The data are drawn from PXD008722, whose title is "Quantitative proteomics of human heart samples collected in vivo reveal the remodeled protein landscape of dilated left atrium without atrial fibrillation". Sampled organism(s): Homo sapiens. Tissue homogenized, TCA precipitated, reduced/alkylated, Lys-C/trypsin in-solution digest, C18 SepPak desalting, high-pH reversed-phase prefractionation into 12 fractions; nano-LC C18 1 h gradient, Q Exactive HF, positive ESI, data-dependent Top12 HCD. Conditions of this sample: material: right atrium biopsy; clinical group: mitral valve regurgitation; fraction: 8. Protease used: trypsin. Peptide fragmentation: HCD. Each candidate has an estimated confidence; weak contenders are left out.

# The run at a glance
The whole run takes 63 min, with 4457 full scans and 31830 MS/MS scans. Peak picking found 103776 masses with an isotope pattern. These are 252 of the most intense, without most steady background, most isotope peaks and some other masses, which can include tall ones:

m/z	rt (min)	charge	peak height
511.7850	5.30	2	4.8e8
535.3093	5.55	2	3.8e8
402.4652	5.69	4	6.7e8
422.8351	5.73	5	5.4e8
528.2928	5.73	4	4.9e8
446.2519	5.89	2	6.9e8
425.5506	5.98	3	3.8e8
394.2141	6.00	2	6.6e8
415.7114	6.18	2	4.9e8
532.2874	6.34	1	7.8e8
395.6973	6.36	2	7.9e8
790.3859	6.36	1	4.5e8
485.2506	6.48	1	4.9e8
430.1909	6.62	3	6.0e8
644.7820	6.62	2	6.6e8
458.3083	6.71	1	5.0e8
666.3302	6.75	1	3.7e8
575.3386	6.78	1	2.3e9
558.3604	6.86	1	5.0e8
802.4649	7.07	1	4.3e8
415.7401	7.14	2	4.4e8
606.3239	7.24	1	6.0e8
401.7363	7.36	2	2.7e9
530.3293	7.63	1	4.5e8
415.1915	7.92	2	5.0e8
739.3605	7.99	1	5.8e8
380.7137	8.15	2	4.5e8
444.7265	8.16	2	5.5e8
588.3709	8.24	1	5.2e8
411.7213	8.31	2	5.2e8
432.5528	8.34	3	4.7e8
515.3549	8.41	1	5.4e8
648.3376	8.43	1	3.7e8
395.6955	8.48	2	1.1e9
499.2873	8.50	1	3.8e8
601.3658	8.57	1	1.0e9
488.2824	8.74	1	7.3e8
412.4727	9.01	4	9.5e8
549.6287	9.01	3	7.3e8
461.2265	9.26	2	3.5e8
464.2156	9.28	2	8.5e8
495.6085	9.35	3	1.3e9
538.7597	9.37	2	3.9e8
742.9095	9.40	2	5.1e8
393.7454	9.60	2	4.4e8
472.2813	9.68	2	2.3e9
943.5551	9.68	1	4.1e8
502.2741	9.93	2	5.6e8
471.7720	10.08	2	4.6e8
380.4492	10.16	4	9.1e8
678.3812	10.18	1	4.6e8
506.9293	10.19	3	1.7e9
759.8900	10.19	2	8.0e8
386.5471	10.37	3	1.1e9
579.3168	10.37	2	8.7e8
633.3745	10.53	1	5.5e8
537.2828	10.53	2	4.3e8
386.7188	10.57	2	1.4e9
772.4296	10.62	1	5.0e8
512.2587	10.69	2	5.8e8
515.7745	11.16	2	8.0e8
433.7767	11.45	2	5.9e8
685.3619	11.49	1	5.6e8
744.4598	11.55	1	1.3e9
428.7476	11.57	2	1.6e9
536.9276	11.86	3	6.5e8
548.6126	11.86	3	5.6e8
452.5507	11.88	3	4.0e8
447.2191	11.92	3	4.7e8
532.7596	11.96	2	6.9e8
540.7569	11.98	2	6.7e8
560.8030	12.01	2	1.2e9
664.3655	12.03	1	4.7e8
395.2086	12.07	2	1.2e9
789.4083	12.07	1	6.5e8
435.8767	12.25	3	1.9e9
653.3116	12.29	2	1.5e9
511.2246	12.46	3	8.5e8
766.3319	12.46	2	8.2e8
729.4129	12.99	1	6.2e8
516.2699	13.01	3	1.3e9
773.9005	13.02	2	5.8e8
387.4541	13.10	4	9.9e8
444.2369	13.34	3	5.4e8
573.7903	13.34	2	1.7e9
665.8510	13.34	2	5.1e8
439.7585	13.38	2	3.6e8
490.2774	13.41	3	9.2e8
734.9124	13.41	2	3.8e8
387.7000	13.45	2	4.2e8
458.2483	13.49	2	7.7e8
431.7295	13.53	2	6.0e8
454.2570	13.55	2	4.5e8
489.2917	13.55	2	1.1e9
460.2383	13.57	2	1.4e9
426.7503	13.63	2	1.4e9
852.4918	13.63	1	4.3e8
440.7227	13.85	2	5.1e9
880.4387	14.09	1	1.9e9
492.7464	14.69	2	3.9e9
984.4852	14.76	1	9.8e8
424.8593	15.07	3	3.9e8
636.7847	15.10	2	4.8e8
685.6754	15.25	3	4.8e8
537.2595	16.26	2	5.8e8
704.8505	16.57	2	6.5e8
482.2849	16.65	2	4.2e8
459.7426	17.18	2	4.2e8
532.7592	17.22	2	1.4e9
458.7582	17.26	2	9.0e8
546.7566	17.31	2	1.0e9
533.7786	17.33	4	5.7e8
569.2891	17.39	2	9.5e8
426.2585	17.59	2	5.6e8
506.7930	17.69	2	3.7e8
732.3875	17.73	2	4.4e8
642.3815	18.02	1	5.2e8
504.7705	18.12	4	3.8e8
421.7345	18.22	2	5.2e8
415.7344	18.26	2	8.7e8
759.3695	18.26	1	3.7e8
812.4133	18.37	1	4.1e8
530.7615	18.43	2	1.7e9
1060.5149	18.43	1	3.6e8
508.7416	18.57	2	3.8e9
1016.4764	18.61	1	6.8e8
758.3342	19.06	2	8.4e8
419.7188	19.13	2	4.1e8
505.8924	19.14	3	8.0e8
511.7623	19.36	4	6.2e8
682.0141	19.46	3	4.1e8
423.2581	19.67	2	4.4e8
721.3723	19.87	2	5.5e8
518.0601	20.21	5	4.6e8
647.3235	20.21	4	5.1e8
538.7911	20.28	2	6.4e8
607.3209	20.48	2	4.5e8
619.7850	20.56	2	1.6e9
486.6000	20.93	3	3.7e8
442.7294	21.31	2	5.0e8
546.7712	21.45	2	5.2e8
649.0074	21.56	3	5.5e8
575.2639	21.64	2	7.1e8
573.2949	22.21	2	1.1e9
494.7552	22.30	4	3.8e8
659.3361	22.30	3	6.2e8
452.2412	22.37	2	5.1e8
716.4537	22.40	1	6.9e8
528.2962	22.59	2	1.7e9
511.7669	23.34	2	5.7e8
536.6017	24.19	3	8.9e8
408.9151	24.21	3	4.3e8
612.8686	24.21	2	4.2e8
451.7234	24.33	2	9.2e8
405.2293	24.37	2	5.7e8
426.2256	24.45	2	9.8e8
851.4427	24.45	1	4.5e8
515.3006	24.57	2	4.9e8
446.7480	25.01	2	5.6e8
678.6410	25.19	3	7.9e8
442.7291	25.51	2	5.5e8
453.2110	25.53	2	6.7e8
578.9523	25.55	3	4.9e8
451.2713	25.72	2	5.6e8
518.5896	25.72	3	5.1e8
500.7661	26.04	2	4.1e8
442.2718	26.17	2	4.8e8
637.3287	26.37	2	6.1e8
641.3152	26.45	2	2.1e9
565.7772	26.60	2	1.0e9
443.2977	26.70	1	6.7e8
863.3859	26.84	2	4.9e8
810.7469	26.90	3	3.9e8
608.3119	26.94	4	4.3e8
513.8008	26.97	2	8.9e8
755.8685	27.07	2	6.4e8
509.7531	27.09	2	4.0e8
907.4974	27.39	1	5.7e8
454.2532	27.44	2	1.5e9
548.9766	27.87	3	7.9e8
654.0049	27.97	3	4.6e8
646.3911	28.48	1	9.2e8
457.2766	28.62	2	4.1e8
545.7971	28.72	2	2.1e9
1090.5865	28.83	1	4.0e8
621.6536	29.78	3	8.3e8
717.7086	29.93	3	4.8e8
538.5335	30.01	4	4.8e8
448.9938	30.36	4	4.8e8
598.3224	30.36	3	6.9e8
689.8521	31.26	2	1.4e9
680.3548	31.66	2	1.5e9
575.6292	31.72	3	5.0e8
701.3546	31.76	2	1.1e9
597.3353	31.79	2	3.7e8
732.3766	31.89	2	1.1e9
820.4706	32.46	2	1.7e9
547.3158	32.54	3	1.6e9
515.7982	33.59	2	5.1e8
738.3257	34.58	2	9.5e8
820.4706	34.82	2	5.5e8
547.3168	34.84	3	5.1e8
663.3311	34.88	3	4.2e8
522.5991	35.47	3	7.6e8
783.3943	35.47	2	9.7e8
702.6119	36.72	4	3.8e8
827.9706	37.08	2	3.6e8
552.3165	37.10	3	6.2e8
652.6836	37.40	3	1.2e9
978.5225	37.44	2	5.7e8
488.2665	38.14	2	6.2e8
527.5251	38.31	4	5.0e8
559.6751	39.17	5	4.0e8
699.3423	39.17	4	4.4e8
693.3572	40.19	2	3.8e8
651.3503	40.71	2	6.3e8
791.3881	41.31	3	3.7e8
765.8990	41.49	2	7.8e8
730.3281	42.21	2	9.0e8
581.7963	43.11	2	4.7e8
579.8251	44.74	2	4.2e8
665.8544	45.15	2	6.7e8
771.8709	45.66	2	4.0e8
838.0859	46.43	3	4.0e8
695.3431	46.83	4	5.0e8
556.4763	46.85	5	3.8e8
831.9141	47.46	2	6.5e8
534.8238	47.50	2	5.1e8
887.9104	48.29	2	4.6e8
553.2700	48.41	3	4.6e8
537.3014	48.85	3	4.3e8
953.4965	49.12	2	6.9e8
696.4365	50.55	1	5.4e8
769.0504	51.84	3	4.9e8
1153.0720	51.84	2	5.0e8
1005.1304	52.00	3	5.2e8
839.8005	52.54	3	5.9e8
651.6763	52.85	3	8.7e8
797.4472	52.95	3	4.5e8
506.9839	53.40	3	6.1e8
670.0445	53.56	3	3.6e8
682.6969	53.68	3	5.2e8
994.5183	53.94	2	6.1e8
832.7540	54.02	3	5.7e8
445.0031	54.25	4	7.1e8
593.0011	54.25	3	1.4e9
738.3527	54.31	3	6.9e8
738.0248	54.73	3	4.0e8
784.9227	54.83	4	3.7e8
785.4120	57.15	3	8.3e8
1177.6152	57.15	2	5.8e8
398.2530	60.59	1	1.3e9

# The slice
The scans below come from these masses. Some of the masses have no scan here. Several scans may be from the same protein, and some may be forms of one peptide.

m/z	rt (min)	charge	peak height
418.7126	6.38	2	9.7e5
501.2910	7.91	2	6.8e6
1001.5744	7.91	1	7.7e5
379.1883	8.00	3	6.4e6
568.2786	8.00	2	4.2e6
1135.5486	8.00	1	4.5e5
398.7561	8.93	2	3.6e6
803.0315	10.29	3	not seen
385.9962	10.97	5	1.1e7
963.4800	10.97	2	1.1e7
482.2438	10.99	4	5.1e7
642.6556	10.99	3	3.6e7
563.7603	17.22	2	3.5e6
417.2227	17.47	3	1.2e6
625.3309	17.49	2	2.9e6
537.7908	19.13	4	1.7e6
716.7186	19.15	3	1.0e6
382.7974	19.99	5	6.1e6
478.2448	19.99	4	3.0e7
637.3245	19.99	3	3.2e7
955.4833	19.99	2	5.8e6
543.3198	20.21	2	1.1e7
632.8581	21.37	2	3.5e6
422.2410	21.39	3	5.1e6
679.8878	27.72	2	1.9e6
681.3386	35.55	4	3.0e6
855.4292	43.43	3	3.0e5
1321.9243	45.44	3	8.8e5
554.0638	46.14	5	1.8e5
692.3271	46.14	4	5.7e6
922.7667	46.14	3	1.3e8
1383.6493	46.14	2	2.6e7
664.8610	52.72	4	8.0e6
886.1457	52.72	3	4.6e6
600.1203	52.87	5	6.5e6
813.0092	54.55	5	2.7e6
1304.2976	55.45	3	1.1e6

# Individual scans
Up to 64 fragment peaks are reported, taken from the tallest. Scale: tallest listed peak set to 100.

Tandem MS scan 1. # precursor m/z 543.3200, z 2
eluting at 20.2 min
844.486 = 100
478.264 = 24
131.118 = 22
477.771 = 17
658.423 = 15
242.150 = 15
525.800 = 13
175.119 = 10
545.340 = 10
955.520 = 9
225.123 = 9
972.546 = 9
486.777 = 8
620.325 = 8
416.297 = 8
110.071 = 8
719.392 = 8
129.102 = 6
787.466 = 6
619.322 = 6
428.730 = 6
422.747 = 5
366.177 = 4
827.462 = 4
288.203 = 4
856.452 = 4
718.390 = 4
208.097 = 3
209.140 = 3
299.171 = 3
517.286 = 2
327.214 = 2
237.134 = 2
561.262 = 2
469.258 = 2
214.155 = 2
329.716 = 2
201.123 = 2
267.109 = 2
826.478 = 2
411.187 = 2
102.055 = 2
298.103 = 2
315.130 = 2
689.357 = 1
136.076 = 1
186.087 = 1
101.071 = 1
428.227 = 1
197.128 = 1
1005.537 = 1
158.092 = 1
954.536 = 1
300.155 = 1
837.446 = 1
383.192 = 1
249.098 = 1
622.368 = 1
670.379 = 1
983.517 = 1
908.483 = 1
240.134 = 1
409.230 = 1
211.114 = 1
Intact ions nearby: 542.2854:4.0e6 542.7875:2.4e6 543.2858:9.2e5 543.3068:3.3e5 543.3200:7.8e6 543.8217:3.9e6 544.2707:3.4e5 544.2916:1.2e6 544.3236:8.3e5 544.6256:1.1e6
Best candidate: LQGELEKLR (prob. 99%)
Assignments: 175.119 = y1, 288.203 = y2, 416.297 = y3, 545.340 = y4, 658.423 = y5, 329.716 = y5^2+, 787.466 = y6, 844.486 = y7, 422.747 = y7^2+, 972.546 = y8, 486.777 = y8^2+, 242.150 = b2, 299.171 = b3, 158.092 = y1-NH3, 826.478 = y7-H2O, 827.462 = y7-NH3, 954.536 = y8-H2O, 955.520 = y8-NH3, 477.771 = y8-H2O^2+, 478.264 = y8-NH3^2+, 225.123 = b2-NH3, 411.187 = b4-NH3, 214.155 = a2, 186.087 = internal-QG, 300.155 = internal-GEL, 315.130 = internal-QGE, 101.071 = immonium Q, 102.055 = immonium E

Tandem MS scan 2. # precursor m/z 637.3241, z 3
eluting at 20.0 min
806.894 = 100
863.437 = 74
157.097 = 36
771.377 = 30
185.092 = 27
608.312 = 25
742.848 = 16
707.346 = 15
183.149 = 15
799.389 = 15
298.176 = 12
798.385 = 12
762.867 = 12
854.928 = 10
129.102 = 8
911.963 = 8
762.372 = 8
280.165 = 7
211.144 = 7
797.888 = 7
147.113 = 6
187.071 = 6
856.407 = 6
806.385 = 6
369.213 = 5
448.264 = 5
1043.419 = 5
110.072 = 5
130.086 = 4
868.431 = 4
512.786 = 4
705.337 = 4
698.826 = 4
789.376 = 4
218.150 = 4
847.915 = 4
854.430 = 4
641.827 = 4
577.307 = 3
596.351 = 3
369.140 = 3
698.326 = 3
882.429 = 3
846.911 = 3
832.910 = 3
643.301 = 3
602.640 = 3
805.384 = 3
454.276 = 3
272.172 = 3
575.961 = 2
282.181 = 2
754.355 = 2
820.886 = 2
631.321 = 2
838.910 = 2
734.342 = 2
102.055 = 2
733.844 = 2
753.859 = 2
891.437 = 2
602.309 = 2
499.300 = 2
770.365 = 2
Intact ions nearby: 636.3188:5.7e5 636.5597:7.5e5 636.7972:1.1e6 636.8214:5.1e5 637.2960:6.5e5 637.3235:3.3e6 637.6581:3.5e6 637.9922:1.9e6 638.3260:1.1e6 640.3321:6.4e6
Best candidate: SPLAQMEEERREHVAK (prob. 99%)
Assignments: 147.113 = y1, 218.150 = y2, 454.276 = y4, 448.264 = y7^2+, 512.786 = y8^2+, 577.307 = y9^2+, 641.827 = y10^2+, 707.346 = y11^2+, 771.377 = y12^2+, 806.894 = y13^2+, 863.437 = y14^2+, 575.961 = y14^3+, 911.963 = y15^2+, 608.312 = y15^3+, 185.092 = b2, 298.176 = b3, 369.213 = b4, 846.911 = b14^2+, 882.429 = b15^2+, 129.102 = y1-H2O, 130.086 = y1-NH3, 762.372 = y12-H2O^2+, 762.867 = y12-NH3^2+, 797.888 = y13-H2O^2+, 798.385 = y13-NH3^2+, 854.430 = y14-H2O^2+, 854.928 = y14-NH3^2+, 280.165 = b3-H2O, 157.097 = a2, 631.321 = parent-H2O^3+, 183.149 = internal-PL-CO, 211.144 = internal-PL, 282.181 = internal-PLA, 102.055 = immonium E, 110.072 = immonium H

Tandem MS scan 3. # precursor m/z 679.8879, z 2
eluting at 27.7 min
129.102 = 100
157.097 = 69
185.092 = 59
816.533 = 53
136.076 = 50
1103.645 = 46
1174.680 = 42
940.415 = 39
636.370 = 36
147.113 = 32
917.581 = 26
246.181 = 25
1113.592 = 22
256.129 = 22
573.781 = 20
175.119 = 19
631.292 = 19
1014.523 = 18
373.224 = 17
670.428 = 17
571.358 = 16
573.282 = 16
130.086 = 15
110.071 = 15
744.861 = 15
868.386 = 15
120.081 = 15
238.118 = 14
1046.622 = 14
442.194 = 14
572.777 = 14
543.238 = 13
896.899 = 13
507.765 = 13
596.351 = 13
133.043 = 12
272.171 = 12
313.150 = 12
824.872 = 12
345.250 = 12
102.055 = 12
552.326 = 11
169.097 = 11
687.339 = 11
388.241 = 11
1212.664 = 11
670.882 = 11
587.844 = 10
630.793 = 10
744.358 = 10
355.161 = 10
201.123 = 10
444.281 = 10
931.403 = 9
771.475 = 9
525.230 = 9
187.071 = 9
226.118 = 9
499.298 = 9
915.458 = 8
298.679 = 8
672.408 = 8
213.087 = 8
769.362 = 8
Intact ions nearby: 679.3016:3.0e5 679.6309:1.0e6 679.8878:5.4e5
Best candidate: SPAGETPFKVVVK (prob. 99%)
Assignments: 147.113 = y1, 246.181 = y2, 345.250 = y3, 816.533 = y7, 917.581 = y8, 1046.622 = y9, 1103.645 = y10, 552.326 = y10^2+, 1174.680 = y11, 587.844 = y11^2+, 636.370 = y12^2+, 185.092 = b2, 256.129 = b3, 313.150 = b4, 442.194 = b5, 543.238 = b6, 915.458 = b9, 1014.523 = b10, 507.765 = b10^2+, 1113.592 = b11, 1212.664 = b12, 129.102 = y1-H2O, 130.086 = y1-NH3, 238.118 = b3-H2O, 525.230 = b6-H2O, 157.097 = a2, 670.882 = parent-H2O^2+, 169.097 = internal-PA, 187.071 = internal-GE, 226.118 = internal-PAG, 355.161 = internal-PAGE, 373.224 = internal-PFK, 571.358 = internal-PFKVV, 670.428 = internal-PFKVVV, 102.055 = immonium E, 120.081 = immonium F

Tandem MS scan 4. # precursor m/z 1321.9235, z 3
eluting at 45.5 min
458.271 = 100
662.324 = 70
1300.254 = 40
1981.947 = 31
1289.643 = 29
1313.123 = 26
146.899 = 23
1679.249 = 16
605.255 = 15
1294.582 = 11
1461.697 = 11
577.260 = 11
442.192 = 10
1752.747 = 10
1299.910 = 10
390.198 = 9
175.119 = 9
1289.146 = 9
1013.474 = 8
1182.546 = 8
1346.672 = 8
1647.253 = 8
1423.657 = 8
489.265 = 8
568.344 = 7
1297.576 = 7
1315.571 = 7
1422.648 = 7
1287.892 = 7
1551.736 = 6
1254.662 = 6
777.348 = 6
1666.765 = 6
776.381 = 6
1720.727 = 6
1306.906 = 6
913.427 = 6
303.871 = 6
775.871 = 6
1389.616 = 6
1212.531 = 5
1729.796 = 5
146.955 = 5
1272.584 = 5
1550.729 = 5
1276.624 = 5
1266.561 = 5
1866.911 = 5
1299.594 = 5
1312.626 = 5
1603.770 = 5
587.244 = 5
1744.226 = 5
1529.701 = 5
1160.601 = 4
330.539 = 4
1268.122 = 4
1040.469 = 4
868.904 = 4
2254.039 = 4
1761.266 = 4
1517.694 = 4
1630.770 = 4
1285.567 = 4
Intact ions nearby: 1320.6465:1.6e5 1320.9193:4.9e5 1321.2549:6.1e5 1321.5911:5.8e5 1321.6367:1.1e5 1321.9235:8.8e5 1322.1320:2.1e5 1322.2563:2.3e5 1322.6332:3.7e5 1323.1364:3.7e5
Best candidate: TPENYPNAGLTM(ox)NYC(cam)RNPDADKGPWC(cam)FTTDPSVR as its M+3 isotope (prob. 35%); or TPENYPN(deam)AGLTM(ox)NYC(cam)RNPDADKGPWC(cam)FTTDPSVR as its M+2 isotope (prob. 10%); or TPENYPNAGLTM(ox)NYC(cam)RN(deam)PDADKGPWC(cam)FTTDPSVR as its M+2 isotope (prob. 5%); or TPENYPNAGLTM(ox)N(deam)YC(cam)RNPDADKGPWC(cam)FTTDPSVR as its M+2 isotope (prob. 5%)
Assignments for the leading candidate: 175.119 = y1, 458.271 = y4, 1422.648 = y12, 1550.729 = y13, 775.871 = y13^2+, 868.904 = y15^2+, 442.192 = b4, 605.255 = b5, 587.244 = b5-H2O, 1040.469 = b10-NH3, 577.260 = a5, 1423.657 = y12 13C, 1551.736 = y13 13C

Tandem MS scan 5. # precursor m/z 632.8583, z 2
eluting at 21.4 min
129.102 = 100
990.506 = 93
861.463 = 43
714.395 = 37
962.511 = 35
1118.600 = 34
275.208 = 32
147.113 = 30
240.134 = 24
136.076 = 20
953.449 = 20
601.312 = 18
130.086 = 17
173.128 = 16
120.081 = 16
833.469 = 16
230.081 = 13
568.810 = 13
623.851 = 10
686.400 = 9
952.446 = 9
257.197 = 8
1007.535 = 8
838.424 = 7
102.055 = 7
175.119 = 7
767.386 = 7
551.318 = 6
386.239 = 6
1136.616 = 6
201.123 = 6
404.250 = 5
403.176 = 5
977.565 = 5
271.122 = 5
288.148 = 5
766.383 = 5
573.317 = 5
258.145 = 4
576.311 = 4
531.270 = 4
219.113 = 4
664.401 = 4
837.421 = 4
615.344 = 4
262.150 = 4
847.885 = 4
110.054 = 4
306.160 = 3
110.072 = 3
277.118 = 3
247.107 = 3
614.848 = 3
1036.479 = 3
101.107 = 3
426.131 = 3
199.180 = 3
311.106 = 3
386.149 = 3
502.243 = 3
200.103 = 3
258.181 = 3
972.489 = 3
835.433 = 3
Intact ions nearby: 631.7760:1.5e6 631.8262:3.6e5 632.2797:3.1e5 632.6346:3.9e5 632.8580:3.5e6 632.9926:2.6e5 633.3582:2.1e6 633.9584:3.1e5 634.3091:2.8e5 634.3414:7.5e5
Best candidate: MRDVVLFEKK (prob. 99%)
Assignments: 147.113 = y1, 275.208 = y2, 404.250 = y3, 551.318 = y4, 664.401 = y5, 977.565 = y8, 288.148 = b2, 403.176 = b3, 502.243 = b4, 601.312 = b5, 714.395 = b6, 861.463 = b7, 990.506 = b8, 1118.600 = b9, 129.102 = y1-H2O, 130.086 = y1-NH3, 257.197 = y2-H2O, 258.181 = y2-NH3, 386.239 = y3-H2O, 271.122 = b2-NH3, 386.149 = b3-NH3, 972.489 = b8-H2O, 573.317 = a5, 686.400 = a6, 833.469 = a7, 962.511 = a8, 623.851 = parent-H2O^2+, 240.134 = internal-EK-H2O, 258.145 = internal-EK, 277.118 = internal-FE, 101.107 = immonium K, 102.055 = immonium E, 120.081 = immonium F

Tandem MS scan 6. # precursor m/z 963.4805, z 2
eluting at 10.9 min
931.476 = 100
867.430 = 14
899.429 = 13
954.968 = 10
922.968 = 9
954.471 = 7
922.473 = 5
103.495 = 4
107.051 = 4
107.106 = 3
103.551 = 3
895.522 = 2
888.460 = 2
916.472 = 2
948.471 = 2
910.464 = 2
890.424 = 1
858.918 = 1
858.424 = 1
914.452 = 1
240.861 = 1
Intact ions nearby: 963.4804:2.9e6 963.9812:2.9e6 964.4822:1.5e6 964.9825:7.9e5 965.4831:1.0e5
Best candidate: SPLAQM(ox)EEERREHVAK (prob. 60%)
Assignments: 895.522 = y7, 890.424 = b15^2+, 931.476 = parent-CH4SO^2+, 954.471 = parent-H2O^2+, 954.968 = parent-NH3^2+

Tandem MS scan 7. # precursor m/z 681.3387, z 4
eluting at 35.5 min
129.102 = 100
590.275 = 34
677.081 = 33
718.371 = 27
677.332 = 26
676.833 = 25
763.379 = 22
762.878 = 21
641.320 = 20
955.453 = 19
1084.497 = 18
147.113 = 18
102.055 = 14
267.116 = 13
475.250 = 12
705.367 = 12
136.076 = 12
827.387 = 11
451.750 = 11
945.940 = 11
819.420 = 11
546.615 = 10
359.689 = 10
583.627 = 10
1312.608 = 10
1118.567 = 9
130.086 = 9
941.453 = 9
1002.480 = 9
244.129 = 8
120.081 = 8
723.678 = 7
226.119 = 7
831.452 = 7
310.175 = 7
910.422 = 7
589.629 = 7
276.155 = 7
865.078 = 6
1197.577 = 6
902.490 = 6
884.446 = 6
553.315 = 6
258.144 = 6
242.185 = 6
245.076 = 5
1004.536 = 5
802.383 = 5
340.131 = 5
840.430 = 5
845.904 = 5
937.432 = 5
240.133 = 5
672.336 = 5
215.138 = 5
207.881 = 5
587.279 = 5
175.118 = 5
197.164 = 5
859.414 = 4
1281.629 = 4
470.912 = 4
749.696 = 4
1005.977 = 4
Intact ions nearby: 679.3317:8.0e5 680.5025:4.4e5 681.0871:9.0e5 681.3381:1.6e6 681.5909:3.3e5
Best candidate: no reliable match

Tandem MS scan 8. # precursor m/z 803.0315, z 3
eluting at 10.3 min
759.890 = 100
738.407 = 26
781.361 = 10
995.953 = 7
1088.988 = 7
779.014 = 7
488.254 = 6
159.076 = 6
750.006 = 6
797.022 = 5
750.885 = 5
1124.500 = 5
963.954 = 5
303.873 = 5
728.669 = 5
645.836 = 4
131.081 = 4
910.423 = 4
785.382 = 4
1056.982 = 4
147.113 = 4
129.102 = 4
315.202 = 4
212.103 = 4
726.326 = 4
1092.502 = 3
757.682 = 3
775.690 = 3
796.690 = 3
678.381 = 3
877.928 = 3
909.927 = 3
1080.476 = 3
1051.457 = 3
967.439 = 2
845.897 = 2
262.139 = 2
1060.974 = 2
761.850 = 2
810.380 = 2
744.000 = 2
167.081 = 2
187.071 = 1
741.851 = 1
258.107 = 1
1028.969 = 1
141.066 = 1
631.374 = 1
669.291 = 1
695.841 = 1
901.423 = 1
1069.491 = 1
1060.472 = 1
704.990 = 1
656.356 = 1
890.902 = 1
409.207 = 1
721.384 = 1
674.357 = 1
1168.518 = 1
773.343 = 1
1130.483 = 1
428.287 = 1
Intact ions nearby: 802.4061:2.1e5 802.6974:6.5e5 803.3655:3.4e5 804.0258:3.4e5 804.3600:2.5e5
Best candidate: ASAGEGDQAHREQGKEQAM(ox)FDK as its M+1 isotope (prob. 99%)
Assignments: 147.113 = y1, 262.139 = y2, 409.207 = y3, 1069.491 = y9, 741.851 = y12^2+, 810.380 = y13^2+, 845.897 = y14^2+, 909.927 = y15^2+, 967.439 = y16^2+, 995.953 = y17^2+, 1060.472 = y18^2+, 1088.988 = y19^2+, 726.326 = y19^3+, 1124.500 = y20^2+, 750.006 = y20^3+, 779.014 = y21^3+, 159.076 = b2, 1080.476 = b11, 669.291 = b13^2+, 761.850 = b15^2+, 1130.483 = b21^2+, 129.102 = y1-H2O, 877.928 = y15-CH4SO^2+, 963.954 = y17-CH4SO^2+, 1051.457 = y18-H2O^2+, 1056.982 = y19-CH4SO^2+, 1092.502 = y20-CH4SO^2+, 141.066 = b2-H2O, 212.103 = b3-H2O, 131.081 = a2, 781.361 = parent-CH4SO^3+, 796.690 = parent-H2O^3+, 797.022 = parent-NH3^3+, 258.107 = internal-AGE, 910.423 = y15^2+ 13C, 1060.974 = y18^2+ 13C

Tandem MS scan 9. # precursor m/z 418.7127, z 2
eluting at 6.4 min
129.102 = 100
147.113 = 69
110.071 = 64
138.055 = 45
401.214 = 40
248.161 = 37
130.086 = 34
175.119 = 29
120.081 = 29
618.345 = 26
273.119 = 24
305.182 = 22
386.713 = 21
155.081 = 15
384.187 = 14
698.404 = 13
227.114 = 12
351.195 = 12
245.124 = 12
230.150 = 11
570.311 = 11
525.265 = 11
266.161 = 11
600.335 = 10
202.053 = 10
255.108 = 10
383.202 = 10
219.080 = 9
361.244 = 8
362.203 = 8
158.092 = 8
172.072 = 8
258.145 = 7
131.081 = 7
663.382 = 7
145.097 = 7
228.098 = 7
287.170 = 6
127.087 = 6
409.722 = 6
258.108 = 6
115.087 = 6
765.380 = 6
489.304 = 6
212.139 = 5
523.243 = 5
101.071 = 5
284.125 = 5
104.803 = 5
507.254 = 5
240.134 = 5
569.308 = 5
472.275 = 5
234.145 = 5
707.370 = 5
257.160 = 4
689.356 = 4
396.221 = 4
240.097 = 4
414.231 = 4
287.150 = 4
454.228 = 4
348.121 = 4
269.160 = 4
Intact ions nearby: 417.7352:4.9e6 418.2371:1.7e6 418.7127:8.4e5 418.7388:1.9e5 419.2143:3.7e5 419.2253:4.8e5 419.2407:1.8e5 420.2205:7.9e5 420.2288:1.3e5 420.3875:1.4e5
Best candidate: AM(ox)EQLTK (prob. 99%)
Assignments: 147.113 = y1, 248.161 = y2, 361.244 = y3, 489.304 = y4, 618.345 = y5, 765.380 = y6, 219.080 = b2, 348.121 = b3, 129.102 = y1-H2O, 130.086 = y1-NH3, 230.150 = y2-H2O, 472.275 = y4-NH3, 600.335 = y5-H2O, 155.081 = b2-CH4SO, 284.125 = b3-CH4SO, 525.265 = b5-CH4SO, 386.713 = parent-CH4SO^2+, 101.071 = immonium Q

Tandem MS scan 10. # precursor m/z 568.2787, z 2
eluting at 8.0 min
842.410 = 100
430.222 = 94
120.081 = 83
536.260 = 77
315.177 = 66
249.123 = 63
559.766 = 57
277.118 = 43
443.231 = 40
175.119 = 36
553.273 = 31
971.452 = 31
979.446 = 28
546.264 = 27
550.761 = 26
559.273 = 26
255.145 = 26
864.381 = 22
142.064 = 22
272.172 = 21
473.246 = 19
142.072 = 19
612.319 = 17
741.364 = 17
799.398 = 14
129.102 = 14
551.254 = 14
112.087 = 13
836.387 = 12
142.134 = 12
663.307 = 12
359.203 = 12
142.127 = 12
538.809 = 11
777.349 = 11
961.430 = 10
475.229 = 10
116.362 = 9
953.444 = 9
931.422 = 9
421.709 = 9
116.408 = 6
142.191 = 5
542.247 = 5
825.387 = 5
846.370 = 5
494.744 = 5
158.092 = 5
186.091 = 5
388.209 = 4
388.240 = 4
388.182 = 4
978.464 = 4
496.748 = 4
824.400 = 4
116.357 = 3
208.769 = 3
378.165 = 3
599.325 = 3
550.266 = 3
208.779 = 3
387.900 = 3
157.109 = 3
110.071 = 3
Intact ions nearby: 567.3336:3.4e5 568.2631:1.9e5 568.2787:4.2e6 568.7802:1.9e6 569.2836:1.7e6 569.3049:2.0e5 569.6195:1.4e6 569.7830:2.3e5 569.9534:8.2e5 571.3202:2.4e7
Best candidate: FETERNSPR (prob. 99%)
Assignments: 175.119 = y1, 272.172 = y2, 359.203 = y3, 473.246 = y4, 315.177 = y5^2+, 430.222 = y7^2+, 494.744 = y8^2+, 277.118 = b2, 378.165 = b3, 663.307 = b5, 777.349 = b6, 864.381 = b7, 961.430 = b8, 157.109 = y1-H2O, 158.092 = y1-NH3, 255.145 = y2-NH3, 612.319 = y5-NH3, 741.364 = y6-NH3, 842.410 = y7-NH3, 421.709 = y7-NH3^2+, 971.452 = y8-NH3, 846.370 = b7-H2O, 249.123 = a2, 836.387 = a7, 559.273 = parent-H2O^2+, 559.766 = parent-NH3^2+, 112.087 = immonium R-NH3, 120.081 = immonium F

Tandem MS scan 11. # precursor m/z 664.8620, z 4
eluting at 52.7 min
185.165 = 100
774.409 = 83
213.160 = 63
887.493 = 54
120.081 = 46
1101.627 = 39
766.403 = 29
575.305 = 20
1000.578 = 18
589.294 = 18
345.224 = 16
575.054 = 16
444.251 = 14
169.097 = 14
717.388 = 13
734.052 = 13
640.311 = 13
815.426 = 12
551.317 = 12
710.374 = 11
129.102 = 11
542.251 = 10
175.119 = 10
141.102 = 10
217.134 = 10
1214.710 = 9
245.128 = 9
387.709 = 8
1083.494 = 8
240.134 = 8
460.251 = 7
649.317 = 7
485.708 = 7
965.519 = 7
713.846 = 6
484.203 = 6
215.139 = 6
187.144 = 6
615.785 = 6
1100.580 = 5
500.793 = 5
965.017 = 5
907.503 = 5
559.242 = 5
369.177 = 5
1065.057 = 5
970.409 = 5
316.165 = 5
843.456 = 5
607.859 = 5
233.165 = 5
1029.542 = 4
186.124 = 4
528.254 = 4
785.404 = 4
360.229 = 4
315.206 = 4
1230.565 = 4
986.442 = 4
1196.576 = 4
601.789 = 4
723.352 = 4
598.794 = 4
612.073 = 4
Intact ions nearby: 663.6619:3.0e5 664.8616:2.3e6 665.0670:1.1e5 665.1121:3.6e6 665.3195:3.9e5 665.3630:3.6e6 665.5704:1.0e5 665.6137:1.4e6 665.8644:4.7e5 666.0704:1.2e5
Best candidate: VIFPAAEDKDQDLITIIGKEDAVR (prob. 99%)
Assignments: 175.119 = y1, 345.224 = y3, 460.251 = y4, 589.294 = y5, 717.388 = y6, 774.409 = y7, 387.709 = y7^2+, 887.493 = y8, 444.251 = y8^2+, 1000.578 = y9, 500.793 = y9^2+, 1101.627 = y10, 551.317 = y10^2+, 1214.710 = y11, 607.859 = y11^2+, 843.456 = y15^2+, 907.503 = y16^2+, 965.017 = y17^2+, 1029.542 = y18^2+, 1065.057 = y19^2+, 710.374 = y19^3+, 1100.580 = y20^2+, 734.052 = y20^3+, 766.403 = y21^3+, 575.054 = y21^4+, 815.426 = y22^3+, 213.160 = b2, 360.229 = b3, 185.165 = a2, 141.102 = internal-PA-CO, 169.097 = internal-PA, 186.124 = internal-GK, 187.144 = internal-IT-CO, 215.139 = internal-IT, 217.134 = internal-FP-CO, 240.134 = internal-PAA, 245.128 = internal-FP, 316.165 = internal-FPA, 369.177 = internal-PAAE, 484.203 = internal-PAAED, 120.081 = immonium F, 575.305 = y21^4+ 13C, 965.519 = y17^2+ 13C

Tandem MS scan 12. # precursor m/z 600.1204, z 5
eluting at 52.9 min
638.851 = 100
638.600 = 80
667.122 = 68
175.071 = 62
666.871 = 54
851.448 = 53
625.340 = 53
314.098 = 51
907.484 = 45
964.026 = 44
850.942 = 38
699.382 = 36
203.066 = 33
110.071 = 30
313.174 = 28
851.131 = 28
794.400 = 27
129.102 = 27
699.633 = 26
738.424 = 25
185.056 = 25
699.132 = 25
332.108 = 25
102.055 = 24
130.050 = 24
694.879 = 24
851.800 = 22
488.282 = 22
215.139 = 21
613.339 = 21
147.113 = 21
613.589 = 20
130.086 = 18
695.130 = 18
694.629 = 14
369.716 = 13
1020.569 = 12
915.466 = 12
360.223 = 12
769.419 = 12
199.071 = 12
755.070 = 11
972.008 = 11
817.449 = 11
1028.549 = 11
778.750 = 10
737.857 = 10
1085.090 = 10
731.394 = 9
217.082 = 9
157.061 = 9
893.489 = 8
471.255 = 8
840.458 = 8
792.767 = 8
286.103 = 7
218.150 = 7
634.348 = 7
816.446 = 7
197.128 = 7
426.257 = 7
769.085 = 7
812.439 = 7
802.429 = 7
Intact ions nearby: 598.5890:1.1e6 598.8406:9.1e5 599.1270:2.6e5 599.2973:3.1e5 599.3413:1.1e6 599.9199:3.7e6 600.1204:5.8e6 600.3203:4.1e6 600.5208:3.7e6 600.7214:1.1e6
Best candidate: DSEITSTRDELLSARDEILLLHQAAAK as its M+1 isotope (prob. 90%)
Assignments: 147.113 = y1, 218.150 = y2, 360.223 = y4, 488.282 = y5, 625.340 = y6, 313.174 = y6^2+, 738.424 = y7, 369.716 = y7^2+, 426.257 = y8^2+, 817.449 = y22^3+, 851.131 = y23^3+, 203.066 = b2, 332.108 = b3, 129.102 = y1-H2O, 130.086 = y1-NH3, 471.255 = y5-NH3, 185.056 = b2-H2O, 314.098 = b3-H2O, 175.071 = a2, 102.055 = immonium E, 110.071 = immonium H

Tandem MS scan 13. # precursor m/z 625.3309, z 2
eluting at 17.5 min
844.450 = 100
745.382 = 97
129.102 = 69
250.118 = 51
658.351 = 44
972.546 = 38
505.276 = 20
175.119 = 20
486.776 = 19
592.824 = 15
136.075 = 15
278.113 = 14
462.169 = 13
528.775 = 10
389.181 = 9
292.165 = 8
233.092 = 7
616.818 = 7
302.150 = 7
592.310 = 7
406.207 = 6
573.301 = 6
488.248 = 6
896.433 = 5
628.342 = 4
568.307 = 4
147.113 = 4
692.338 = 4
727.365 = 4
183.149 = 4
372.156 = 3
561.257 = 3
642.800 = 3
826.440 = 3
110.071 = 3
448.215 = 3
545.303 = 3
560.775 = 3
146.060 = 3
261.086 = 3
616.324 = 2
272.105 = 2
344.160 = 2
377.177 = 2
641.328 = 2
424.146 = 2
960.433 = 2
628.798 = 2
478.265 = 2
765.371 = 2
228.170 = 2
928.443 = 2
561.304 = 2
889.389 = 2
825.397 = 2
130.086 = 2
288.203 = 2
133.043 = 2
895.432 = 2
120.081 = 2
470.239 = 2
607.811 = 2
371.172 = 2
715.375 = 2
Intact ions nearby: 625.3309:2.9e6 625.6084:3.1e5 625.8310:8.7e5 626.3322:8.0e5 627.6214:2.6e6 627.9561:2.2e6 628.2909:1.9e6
Best candidate: NYKVSPLASDR (prob. 99%)
Assignments: 175.119 = y1, 377.177 = y3, 448.215 = y4, 561.304 = y5, 658.351 = y6, 745.382 = y7, 844.450 = y8, 972.546 = y9, 486.776 = y9^2+, 568.307 = y10^2+, 278.113 = b2, 406.207 = b3, 505.276 = b4, 592.310 = b5, 641.328 = y6-NH3, 727.365 = y7-H2O, 826.440 = y8-H2O, 478.265 = y9-NH3^2+, 261.086 = b2-NH3, 389.181 = b3-NH3, 488.248 = b4-NH3, 250.118 = a2, 616.324 = parent-H2O^2+, 616.818 = parent-NH3^2+, 228.170 = internal-KV, 292.165 = internal-YK, 136.075 = immonium Y

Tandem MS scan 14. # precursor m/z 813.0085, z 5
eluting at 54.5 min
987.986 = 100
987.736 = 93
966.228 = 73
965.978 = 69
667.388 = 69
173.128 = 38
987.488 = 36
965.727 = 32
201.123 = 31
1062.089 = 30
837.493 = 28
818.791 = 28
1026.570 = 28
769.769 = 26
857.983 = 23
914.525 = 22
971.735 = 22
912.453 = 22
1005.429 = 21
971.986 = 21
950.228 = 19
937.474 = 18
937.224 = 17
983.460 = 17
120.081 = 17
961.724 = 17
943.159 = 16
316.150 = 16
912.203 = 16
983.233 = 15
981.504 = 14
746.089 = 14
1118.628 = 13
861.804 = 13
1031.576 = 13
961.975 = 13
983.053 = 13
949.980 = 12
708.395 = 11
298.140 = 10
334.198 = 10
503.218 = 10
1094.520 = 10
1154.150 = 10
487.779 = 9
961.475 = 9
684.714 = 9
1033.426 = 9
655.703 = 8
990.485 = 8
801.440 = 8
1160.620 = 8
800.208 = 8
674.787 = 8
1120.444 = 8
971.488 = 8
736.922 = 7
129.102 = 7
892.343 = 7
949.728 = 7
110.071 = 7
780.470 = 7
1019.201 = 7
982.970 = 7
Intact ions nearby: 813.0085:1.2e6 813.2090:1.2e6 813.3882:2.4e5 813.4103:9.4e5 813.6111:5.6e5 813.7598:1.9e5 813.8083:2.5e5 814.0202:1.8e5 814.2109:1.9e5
Best candidate: LSDVDRDGM(ox)LDDEEFALASHLIEAKLEGHGLPANLPR as its M+1 isotope (prob. 99%)
Assignments: 667.388 = y6, 334.198 = y6^2+, 780.470 = y7, 837.493 = y8, 487.779 = y9^2+, 1031.576 = y10, 1160.620 = y11, 736.922 = y14^2+, 801.440 = y15^2+, 857.983 = y16^2+, 914.525 = y17^2+, 983.053 = y18^2+, 655.703 = y18^3+, 1026.570 = y19^2+, 684.714 = y19^3+, 1062.089 = y20^2+, 708.395 = y20^3+, 1118.628 = y21^2+, 746.089 = y21^3+, 1154.150 = y22^2+, 769.769 = y22^3+, 818.791 = y23^3+, 861.804 = y24^3+, 943.159 = y26^3+, 981.504 = y27^3+, 1019.201 = y28^3+, 201.123 = b2, 316.150 = b3, 1005.429 = b9, 503.218 = b9^2+, 674.787 = b12^2+, 298.140 = b3-H2O, 173.128 = a2, 110.071 = immonium H, 120.081 = immonium F

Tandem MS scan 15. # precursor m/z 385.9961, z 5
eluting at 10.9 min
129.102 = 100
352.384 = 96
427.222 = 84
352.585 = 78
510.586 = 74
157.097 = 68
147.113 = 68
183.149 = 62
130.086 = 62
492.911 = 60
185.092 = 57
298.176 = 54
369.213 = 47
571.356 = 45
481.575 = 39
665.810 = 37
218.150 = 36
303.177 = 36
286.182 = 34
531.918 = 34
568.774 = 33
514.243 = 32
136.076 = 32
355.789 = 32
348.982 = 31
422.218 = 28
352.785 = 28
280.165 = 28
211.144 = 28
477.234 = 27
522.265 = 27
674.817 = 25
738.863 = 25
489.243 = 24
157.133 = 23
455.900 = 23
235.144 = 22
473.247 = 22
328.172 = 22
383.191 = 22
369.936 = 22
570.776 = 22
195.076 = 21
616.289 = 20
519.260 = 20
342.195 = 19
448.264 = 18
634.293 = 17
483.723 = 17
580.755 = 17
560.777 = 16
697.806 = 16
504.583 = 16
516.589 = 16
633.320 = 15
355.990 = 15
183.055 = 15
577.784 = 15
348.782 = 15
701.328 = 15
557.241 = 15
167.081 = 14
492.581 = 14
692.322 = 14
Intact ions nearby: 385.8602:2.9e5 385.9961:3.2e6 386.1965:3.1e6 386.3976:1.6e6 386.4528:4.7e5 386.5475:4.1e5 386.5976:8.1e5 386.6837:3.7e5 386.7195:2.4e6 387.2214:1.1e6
Against scan 2, the neutral mass is about 15.99 Da heavier. Recurring here: scan 2's b2, b3, b4, y1, y2 and y7^2+.
Best candidate: SPLAQM(ox)EEERREHVAK (prob. 99%)
Assignments: 147.113 = y1, 218.150 = y2, 448.264 = y7^2+, 342.195 = y8^3+, 477.234 = y11^3+, 185.092 = b2, 298.176 = b3, 369.213 = b4, 129.102 = y1-H2O, 130.086 = y1-NH3, 633.320 = y10-NH3^2+, 167.081 = b2-H2O, 280.165 = b3-H2O, 157.097 = a2

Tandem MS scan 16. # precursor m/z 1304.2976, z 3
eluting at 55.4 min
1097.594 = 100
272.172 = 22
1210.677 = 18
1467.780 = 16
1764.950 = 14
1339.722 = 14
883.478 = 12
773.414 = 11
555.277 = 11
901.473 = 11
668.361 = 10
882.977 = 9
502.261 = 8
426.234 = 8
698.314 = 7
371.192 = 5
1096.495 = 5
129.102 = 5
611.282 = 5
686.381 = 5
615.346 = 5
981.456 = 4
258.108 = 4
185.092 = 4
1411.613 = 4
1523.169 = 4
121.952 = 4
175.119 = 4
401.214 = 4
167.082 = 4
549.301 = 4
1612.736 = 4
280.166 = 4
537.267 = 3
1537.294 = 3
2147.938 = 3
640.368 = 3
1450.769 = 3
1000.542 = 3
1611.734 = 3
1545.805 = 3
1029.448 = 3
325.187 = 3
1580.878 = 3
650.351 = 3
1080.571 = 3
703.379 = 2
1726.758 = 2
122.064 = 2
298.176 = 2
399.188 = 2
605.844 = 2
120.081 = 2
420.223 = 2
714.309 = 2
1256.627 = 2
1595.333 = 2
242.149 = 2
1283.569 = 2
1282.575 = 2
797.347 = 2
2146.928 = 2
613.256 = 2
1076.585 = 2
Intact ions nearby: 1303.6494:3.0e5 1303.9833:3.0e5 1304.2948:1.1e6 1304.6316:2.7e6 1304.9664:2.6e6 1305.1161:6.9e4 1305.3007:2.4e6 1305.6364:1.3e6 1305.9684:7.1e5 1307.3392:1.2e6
Best candidate: DYKGFSPSVDWETVDFDSAPSIQELPVQSAITEPR (prob. 99%)
Assignments: 175.119 = y1, 272.172 = y2, 401.214 = y3, 502.261 = y4, 615.346 = y5, 686.381 = y6, 773.414 = y7, 901.473 = y8, 1000.542 = y9, 1097.594 = y10, 549.301 = y10^2+, 1210.677 = y11, 605.844 = y11^2+, 1339.722 = y12, 1467.780 = y13, 1764.950 = y16, 882.977 = y16^2+, 611.282 = b5, 698.314 = b6, 1096.495 = b10, 1282.575 = b11, 1411.613 = b12, 1611.734 = b14, 1726.758 = b15, 2146.928 = b19, 1080.571 = y10-NH3, 1029.448 = b18-H2O^2+, 167.082 = internal-SP-H2O, 185.092 = internal-SP, 242.149 = internal-IQ, 258.108 = internal-QE, 280.166 = internal-PSI-H2O, 298.176 = internal-PSI, 325.187 = internal-PVQ, 371.192 = internal-IQE, 399.188 = internal-PSVD, 420.223 = internal-KGFS, 426.234 = internal-PSIQ, 555.277 = internal-PSIQE, 668.361 = internal-PSIQEL, 714.309 = internal-PSVDWE, 120.081 = immonium F, 883.478 = y16^2+ 13C, 1283.569 = b11 13C, 1612.736 = b14 13C, 2147.938 = b19 13C

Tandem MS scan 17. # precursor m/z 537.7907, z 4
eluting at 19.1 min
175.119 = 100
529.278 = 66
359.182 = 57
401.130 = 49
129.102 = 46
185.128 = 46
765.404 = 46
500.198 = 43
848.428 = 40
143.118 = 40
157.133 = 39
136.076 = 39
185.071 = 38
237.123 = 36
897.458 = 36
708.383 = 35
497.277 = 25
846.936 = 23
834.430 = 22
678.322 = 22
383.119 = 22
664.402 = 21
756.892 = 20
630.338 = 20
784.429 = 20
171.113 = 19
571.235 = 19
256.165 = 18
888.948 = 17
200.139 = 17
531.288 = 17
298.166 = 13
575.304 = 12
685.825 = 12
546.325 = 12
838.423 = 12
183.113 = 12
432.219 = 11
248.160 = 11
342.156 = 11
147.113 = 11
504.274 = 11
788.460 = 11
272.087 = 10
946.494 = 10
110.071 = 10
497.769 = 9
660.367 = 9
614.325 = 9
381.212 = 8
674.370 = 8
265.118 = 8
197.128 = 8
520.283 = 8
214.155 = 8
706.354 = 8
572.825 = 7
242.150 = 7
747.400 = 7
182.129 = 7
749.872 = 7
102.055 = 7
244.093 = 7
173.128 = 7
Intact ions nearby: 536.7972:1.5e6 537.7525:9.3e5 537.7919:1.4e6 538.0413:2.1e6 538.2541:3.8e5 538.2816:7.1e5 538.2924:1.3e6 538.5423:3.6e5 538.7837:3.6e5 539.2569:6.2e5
Best candidate: LAAVTYNGVDNNKNKGQLTK (prob. 99%)
Assignments: 147.113 = y1, 248.160 = y2, 546.325 = y5, 788.460 = y7, 572.825 = y10^2+, 630.338 = y11^2+, 708.383 = y13^2+, 765.404 = y14^2+, 846.936 = y15^2+, 897.458 = y16^2+, 185.128 = b2, 256.165 = b3, 129.102 = y1-H2O, 756.892 = y14-NH3^2+, 838.423 = y15-NH3^2+, 888.948 = y16-NH3^2+, 157.133 = a2, 242.150 = internal-AAV, 136.076 = immonium Y
Apparently also in the isolation window: QVGLM(ox)VQER [z=2] - 175.119 = y1, 432.219 = y3, 531.288 = y4, 678.322 = y5, 848.428 = y7

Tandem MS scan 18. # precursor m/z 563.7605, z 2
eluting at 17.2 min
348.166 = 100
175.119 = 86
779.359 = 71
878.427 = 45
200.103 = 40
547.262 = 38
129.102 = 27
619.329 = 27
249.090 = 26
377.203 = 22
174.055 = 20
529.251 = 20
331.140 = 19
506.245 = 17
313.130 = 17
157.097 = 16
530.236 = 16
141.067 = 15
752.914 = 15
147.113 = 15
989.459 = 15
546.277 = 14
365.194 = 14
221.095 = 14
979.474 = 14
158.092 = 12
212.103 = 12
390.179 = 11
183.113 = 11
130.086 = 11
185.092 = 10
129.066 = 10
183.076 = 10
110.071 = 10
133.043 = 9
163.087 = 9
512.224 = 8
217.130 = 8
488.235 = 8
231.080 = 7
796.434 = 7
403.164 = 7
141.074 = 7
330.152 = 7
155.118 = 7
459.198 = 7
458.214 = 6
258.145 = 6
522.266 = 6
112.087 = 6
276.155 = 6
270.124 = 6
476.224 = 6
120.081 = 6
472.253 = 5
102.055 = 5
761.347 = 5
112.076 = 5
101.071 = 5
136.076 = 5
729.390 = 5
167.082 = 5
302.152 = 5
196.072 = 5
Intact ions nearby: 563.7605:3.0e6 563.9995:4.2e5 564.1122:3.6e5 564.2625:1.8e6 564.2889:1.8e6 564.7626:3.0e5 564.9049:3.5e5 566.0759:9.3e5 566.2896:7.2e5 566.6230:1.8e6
Best candidate: M(ox)TVC(cam)LETEK (prob. 99%)
Assignments: 147.113 = y1, 276.155 = y2, 377.203 = y3, 506.245 = y4, 619.329 = y5, 779.359 = y6, 390.179 = y6^2+, 878.427 = y7, 979.474 = y8, 249.090 = b2, 129.102 = y1-H2O, 130.086 = y1-NH3, 258.145 = y2-H2O, 488.235 = y4-H2O, 761.347 = y6-H2O, 185.092 = b2-CH4SO, 231.080 = b2-H2O, 221.095 = a2, 403.164 = internal-C(cam)LE, 102.055 = immonium E, 133.043 = immonium C(cam)

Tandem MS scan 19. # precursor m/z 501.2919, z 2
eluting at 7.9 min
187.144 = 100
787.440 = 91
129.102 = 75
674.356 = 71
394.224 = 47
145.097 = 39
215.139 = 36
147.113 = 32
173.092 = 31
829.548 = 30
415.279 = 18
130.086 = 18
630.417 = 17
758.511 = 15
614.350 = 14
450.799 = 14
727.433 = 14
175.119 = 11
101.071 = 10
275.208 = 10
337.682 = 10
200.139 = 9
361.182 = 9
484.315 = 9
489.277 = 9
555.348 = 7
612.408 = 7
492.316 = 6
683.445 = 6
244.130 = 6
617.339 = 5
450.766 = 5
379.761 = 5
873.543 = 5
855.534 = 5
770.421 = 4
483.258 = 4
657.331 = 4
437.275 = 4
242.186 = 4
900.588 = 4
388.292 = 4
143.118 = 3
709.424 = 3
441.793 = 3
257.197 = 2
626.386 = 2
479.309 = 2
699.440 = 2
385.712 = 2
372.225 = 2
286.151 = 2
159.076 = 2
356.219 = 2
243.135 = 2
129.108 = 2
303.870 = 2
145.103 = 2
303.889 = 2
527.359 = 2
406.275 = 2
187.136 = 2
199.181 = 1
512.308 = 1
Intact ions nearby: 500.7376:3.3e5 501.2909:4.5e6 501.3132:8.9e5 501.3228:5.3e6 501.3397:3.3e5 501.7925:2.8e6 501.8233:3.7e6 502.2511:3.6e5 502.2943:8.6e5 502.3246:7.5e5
Best candidate: TIIGQKGER (prob. 98%)
Assignments: 175.119 = y1, 361.182 = y3, 489.277 = y4, 617.339 = y5, 674.356 = y6, 337.682 = y6^2+, 787.440 = y7, 394.224 = y7^2+, 450.766 = y8^2+, 215.139 = b2, 286.151 = y2-H2O, 657.331 = y6-NH3, 770.421 = y7-NH3, 385.712 = y7-NH3^2+, 187.144 = a2, 101.071 = immonium Q
Apparently also in the isolation window: TAAKELLKK [z=2] - 147.113 = y1, 173.092 = b2, 244.130 = b3, 275.208 = y2, 372.225 = b4, 388.292 = y3, 614.350 = b6, 630.417 = y5, 727.433 = b7, 758.511 = y6, 829.548 = y7, 855.534 = b8, 900.588 = y8

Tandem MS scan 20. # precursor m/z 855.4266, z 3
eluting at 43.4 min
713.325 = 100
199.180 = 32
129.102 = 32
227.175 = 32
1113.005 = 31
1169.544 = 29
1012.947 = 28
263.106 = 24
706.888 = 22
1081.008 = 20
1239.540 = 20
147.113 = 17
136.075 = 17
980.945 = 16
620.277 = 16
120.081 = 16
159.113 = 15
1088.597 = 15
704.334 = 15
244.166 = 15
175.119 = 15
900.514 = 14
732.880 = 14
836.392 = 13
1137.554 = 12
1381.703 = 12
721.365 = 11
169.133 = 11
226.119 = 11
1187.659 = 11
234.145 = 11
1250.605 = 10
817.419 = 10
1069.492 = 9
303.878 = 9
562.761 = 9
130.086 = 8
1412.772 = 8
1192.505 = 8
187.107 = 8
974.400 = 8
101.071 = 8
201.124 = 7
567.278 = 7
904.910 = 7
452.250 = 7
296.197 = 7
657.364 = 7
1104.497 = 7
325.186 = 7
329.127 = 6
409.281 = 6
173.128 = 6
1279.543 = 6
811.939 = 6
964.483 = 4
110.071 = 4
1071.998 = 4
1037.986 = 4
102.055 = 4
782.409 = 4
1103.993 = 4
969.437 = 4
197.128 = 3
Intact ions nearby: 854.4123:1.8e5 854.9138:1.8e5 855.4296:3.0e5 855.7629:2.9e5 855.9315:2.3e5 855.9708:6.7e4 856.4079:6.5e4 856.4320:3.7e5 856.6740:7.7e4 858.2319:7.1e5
Best candidate: LLISLSQ(deam)GNRDESTNVDM(ox)SLAQR (prob. 85%)
Assignments: 175.119 = y1, 721.365 = y6, 836.392 = y7, 904.910 = y16^2+, 969.437 = y17^2+, 1012.947 = y18^2+, 1069.492 = y19^2+, 1113.005 = y20^2+, 1169.544 = y21^2+, 227.175 = b2, 657.364 = y6-CH4SO, 704.334 = y6-NH3, 980.945 = y18-CH4SO^2+, 1081.008 = y20-CH4SO^2+, 1103.993 = y20-H2O^2+, 1104.497 = y20-NH3^2+, 1137.554 = y21-CH4SO^2+, 409.281 = b4-H2O, 199.180 = a2, 101.071 = immonium Q, 102.055 = immonium E

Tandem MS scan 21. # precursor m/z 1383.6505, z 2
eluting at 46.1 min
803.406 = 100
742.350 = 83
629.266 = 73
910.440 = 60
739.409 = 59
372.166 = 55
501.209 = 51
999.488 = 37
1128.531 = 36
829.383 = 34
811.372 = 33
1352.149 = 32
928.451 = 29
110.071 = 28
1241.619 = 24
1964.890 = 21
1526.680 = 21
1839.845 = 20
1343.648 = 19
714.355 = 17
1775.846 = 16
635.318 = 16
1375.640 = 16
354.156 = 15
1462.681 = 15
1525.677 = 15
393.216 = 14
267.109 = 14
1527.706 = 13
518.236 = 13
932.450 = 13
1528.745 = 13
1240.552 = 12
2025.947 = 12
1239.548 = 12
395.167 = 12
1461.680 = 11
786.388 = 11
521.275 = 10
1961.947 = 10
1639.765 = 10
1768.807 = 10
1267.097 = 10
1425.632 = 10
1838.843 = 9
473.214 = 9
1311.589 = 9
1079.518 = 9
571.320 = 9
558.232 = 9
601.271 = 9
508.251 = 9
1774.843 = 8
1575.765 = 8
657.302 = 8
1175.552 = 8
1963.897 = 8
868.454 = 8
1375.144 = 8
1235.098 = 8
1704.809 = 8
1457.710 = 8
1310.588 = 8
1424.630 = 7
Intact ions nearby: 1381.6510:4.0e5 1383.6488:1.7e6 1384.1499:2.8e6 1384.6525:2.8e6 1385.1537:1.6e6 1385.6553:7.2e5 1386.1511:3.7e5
Best candidate: AYHEQLSVAEITNAC(cam)FEPANQM(ox)VK (prob. 99%)
Assignments: 393.216 = y3, 521.275 = y4, 635.318 = y5, 803.406 = y7, 932.450 = y8, 1079.518 = y9, 1239.548 = y10, 1310.588 = y11, 1424.630 = y12, 1525.677 = y13, 1838.843 = y16, 372.166 = b3, 501.209 = b4, 629.266 = b5, 742.350 = b6, 829.383 = b7, 928.451 = b8, 999.488 = b9, 1128.531 = b10, 1241.619 = b11, 1963.897 = b17, 571.320 = y5-CH4SO, 739.409 = y7-CH4SO, 786.388 = y7-NH3, 868.454 = y8-CH4SO, 1175.552 = y10-CH4SO, 1461.680 = y13-CH4SO, 1774.843 = y16-CH4SO, 354.156 = b3-H2O, 811.372 = b7-H2O, 910.440 = b8-H2O, 473.214 = a4, 601.271 = a5, 714.355 = a6, 1375.144 = parent-NH3^2+, 267.109 = internal-HE, 395.167 = internal-HEQ, 508.251 = internal-HEQL, 558.232 = internal-YHEQ, 657.302 = internal-PANQM(ox)V, 110.071 = immonium H, 1240.552 = y10 13C, 1311.589 = y11 13C, 1375.640 = parent-NH3^2+ 13C, 1425.632 = y12 13C, 1462.681 = y13-CH4SO 13C, 1526.680 = y13 13C, 1775.846 = y16-CH4SO 13C, 1839.845 = y16 13C

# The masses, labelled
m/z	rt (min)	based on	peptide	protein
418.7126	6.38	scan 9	AM(ox)EQLTK	PLCB3
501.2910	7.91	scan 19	TIIGQKGER	HDLBP
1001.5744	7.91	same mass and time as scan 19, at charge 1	TIIGQKGER	HDLBP
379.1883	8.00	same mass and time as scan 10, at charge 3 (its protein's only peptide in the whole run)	FETERNSPR	LDB3 (rests on one peptide)
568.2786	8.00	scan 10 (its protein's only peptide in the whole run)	FETERNSPR	LDB3 (rests on one peptide)
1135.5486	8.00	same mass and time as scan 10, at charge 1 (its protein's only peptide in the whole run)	FETERNSPR	LDB3 (rests on one peptide)
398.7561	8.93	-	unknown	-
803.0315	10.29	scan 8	ASAGEGDQAHREQGKEQAM(ox)FDK as its M+1 isotope	SYNM
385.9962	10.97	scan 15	SPLAQM(ox)EEERREHVAK	SEPTIN7
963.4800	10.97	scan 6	SPLAQM(ox)EEERREHVAK (uncertain)	SEPTIN7, if the peptide is right
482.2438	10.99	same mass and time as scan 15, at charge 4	SPLAQM(ox)EEERREHVAK	SEPTIN7
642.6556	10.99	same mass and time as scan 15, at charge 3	SPLAQM(ox)EEERREHVAK	SEPTIN7
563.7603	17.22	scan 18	M(ox)TVC(cam)LETEK	BLVRA
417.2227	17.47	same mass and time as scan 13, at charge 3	NYKVSPLASDR	PPP1R13L
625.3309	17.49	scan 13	NYKVSPLASDR	PPP1R13L
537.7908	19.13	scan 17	LAAVTYNGVDNNKNKGQLTK	SEPTIN7
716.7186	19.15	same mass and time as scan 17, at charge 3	LAAVTYNGVDNNKNKGQLTK	SEPTIN7
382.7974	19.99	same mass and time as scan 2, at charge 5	SPLAQMEEERREHVAK	SEPTIN7
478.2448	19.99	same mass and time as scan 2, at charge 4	SPLAQMEEERREHVAK	SEPTIN7
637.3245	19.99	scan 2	SPLAQMEEERREHVAK	SEPTIN7
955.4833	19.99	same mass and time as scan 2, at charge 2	SPLAQMEEERREHVAK	SEPTIN7
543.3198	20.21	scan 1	LQGELEKLR	SLMAP
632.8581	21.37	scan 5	MRDVVLFEKK	PLG
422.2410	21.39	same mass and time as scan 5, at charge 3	MRDVVLFEKK	PLG
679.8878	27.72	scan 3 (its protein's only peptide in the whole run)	SPAGETPFKVVVK	POGLUT3 (rests on one peptide)
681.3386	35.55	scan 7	unknown	-
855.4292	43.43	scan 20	LLISLSQ(deam)GNRDESTNVDM(ox)SLAQR	ANXA11
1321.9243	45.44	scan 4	TPENYPNAGLTM(ox)NYC(cam)RNPDADKGPWC(cam)FTTDPSVR as its M+3 isotope (only a guess)	PLG, if the peptide is right
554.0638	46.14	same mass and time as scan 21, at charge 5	AYHEQLSVAEITNAC(cam)FEPANQM(ox)VK	TUBA1A (or a close relative)
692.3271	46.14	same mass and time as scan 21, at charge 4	AYHEQLSVAEITNAC(cam)FEPANQM(ox)VK	TUBA1A (or a close relative)
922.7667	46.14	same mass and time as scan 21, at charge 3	AYHEQLSVAEITNAC(cam)FEPANQM(ox)VK	TUBA1A (or a close relative)
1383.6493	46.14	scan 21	AYHEQLSVAEITNAC(cam)FEPANQM(ox)VK	TUBA1A (or a close relative)
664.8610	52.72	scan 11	VIFPAAEDKDQDLITIIGKEDAVR	HDLBP
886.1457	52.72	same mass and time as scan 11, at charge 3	VIFPAAEDKDQDLITIIGKEDAVR	HDLBP
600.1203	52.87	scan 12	DSEITSTRDELLSARDEILLLHQAAAK as its M+1 isotope	SLMAP
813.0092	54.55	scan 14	LSDVDRDGM(ox)LDDEEFALASHLIEAKLEGHGLPANLPR as its M+1 isotope	EHD2
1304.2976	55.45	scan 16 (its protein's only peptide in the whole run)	DYKGFSPSVDWETVDFDSAPSIQELPVQSAITEPR	SUOX (rests on one peptide)

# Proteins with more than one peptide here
- Scans 1 and 12: 2 peptides of Sarcolemmal membrane-associated protein (SLMAP, Q14BN4). These scans cover residues 567-593 and 655-663 of its 828 residues.
- Scans 2, 15 and 17: 2 peptides of Septin-7 (SEPTIN7, Q16181). These scans cover residues 314-349 of its 437 residues. Scan 6 may belong here too.
- Scans 11 and 19: 2 peptides of Vigilin (HDLBP, Q00341). These scans cover residues 521-529 and 761-784 of its 1268 residues.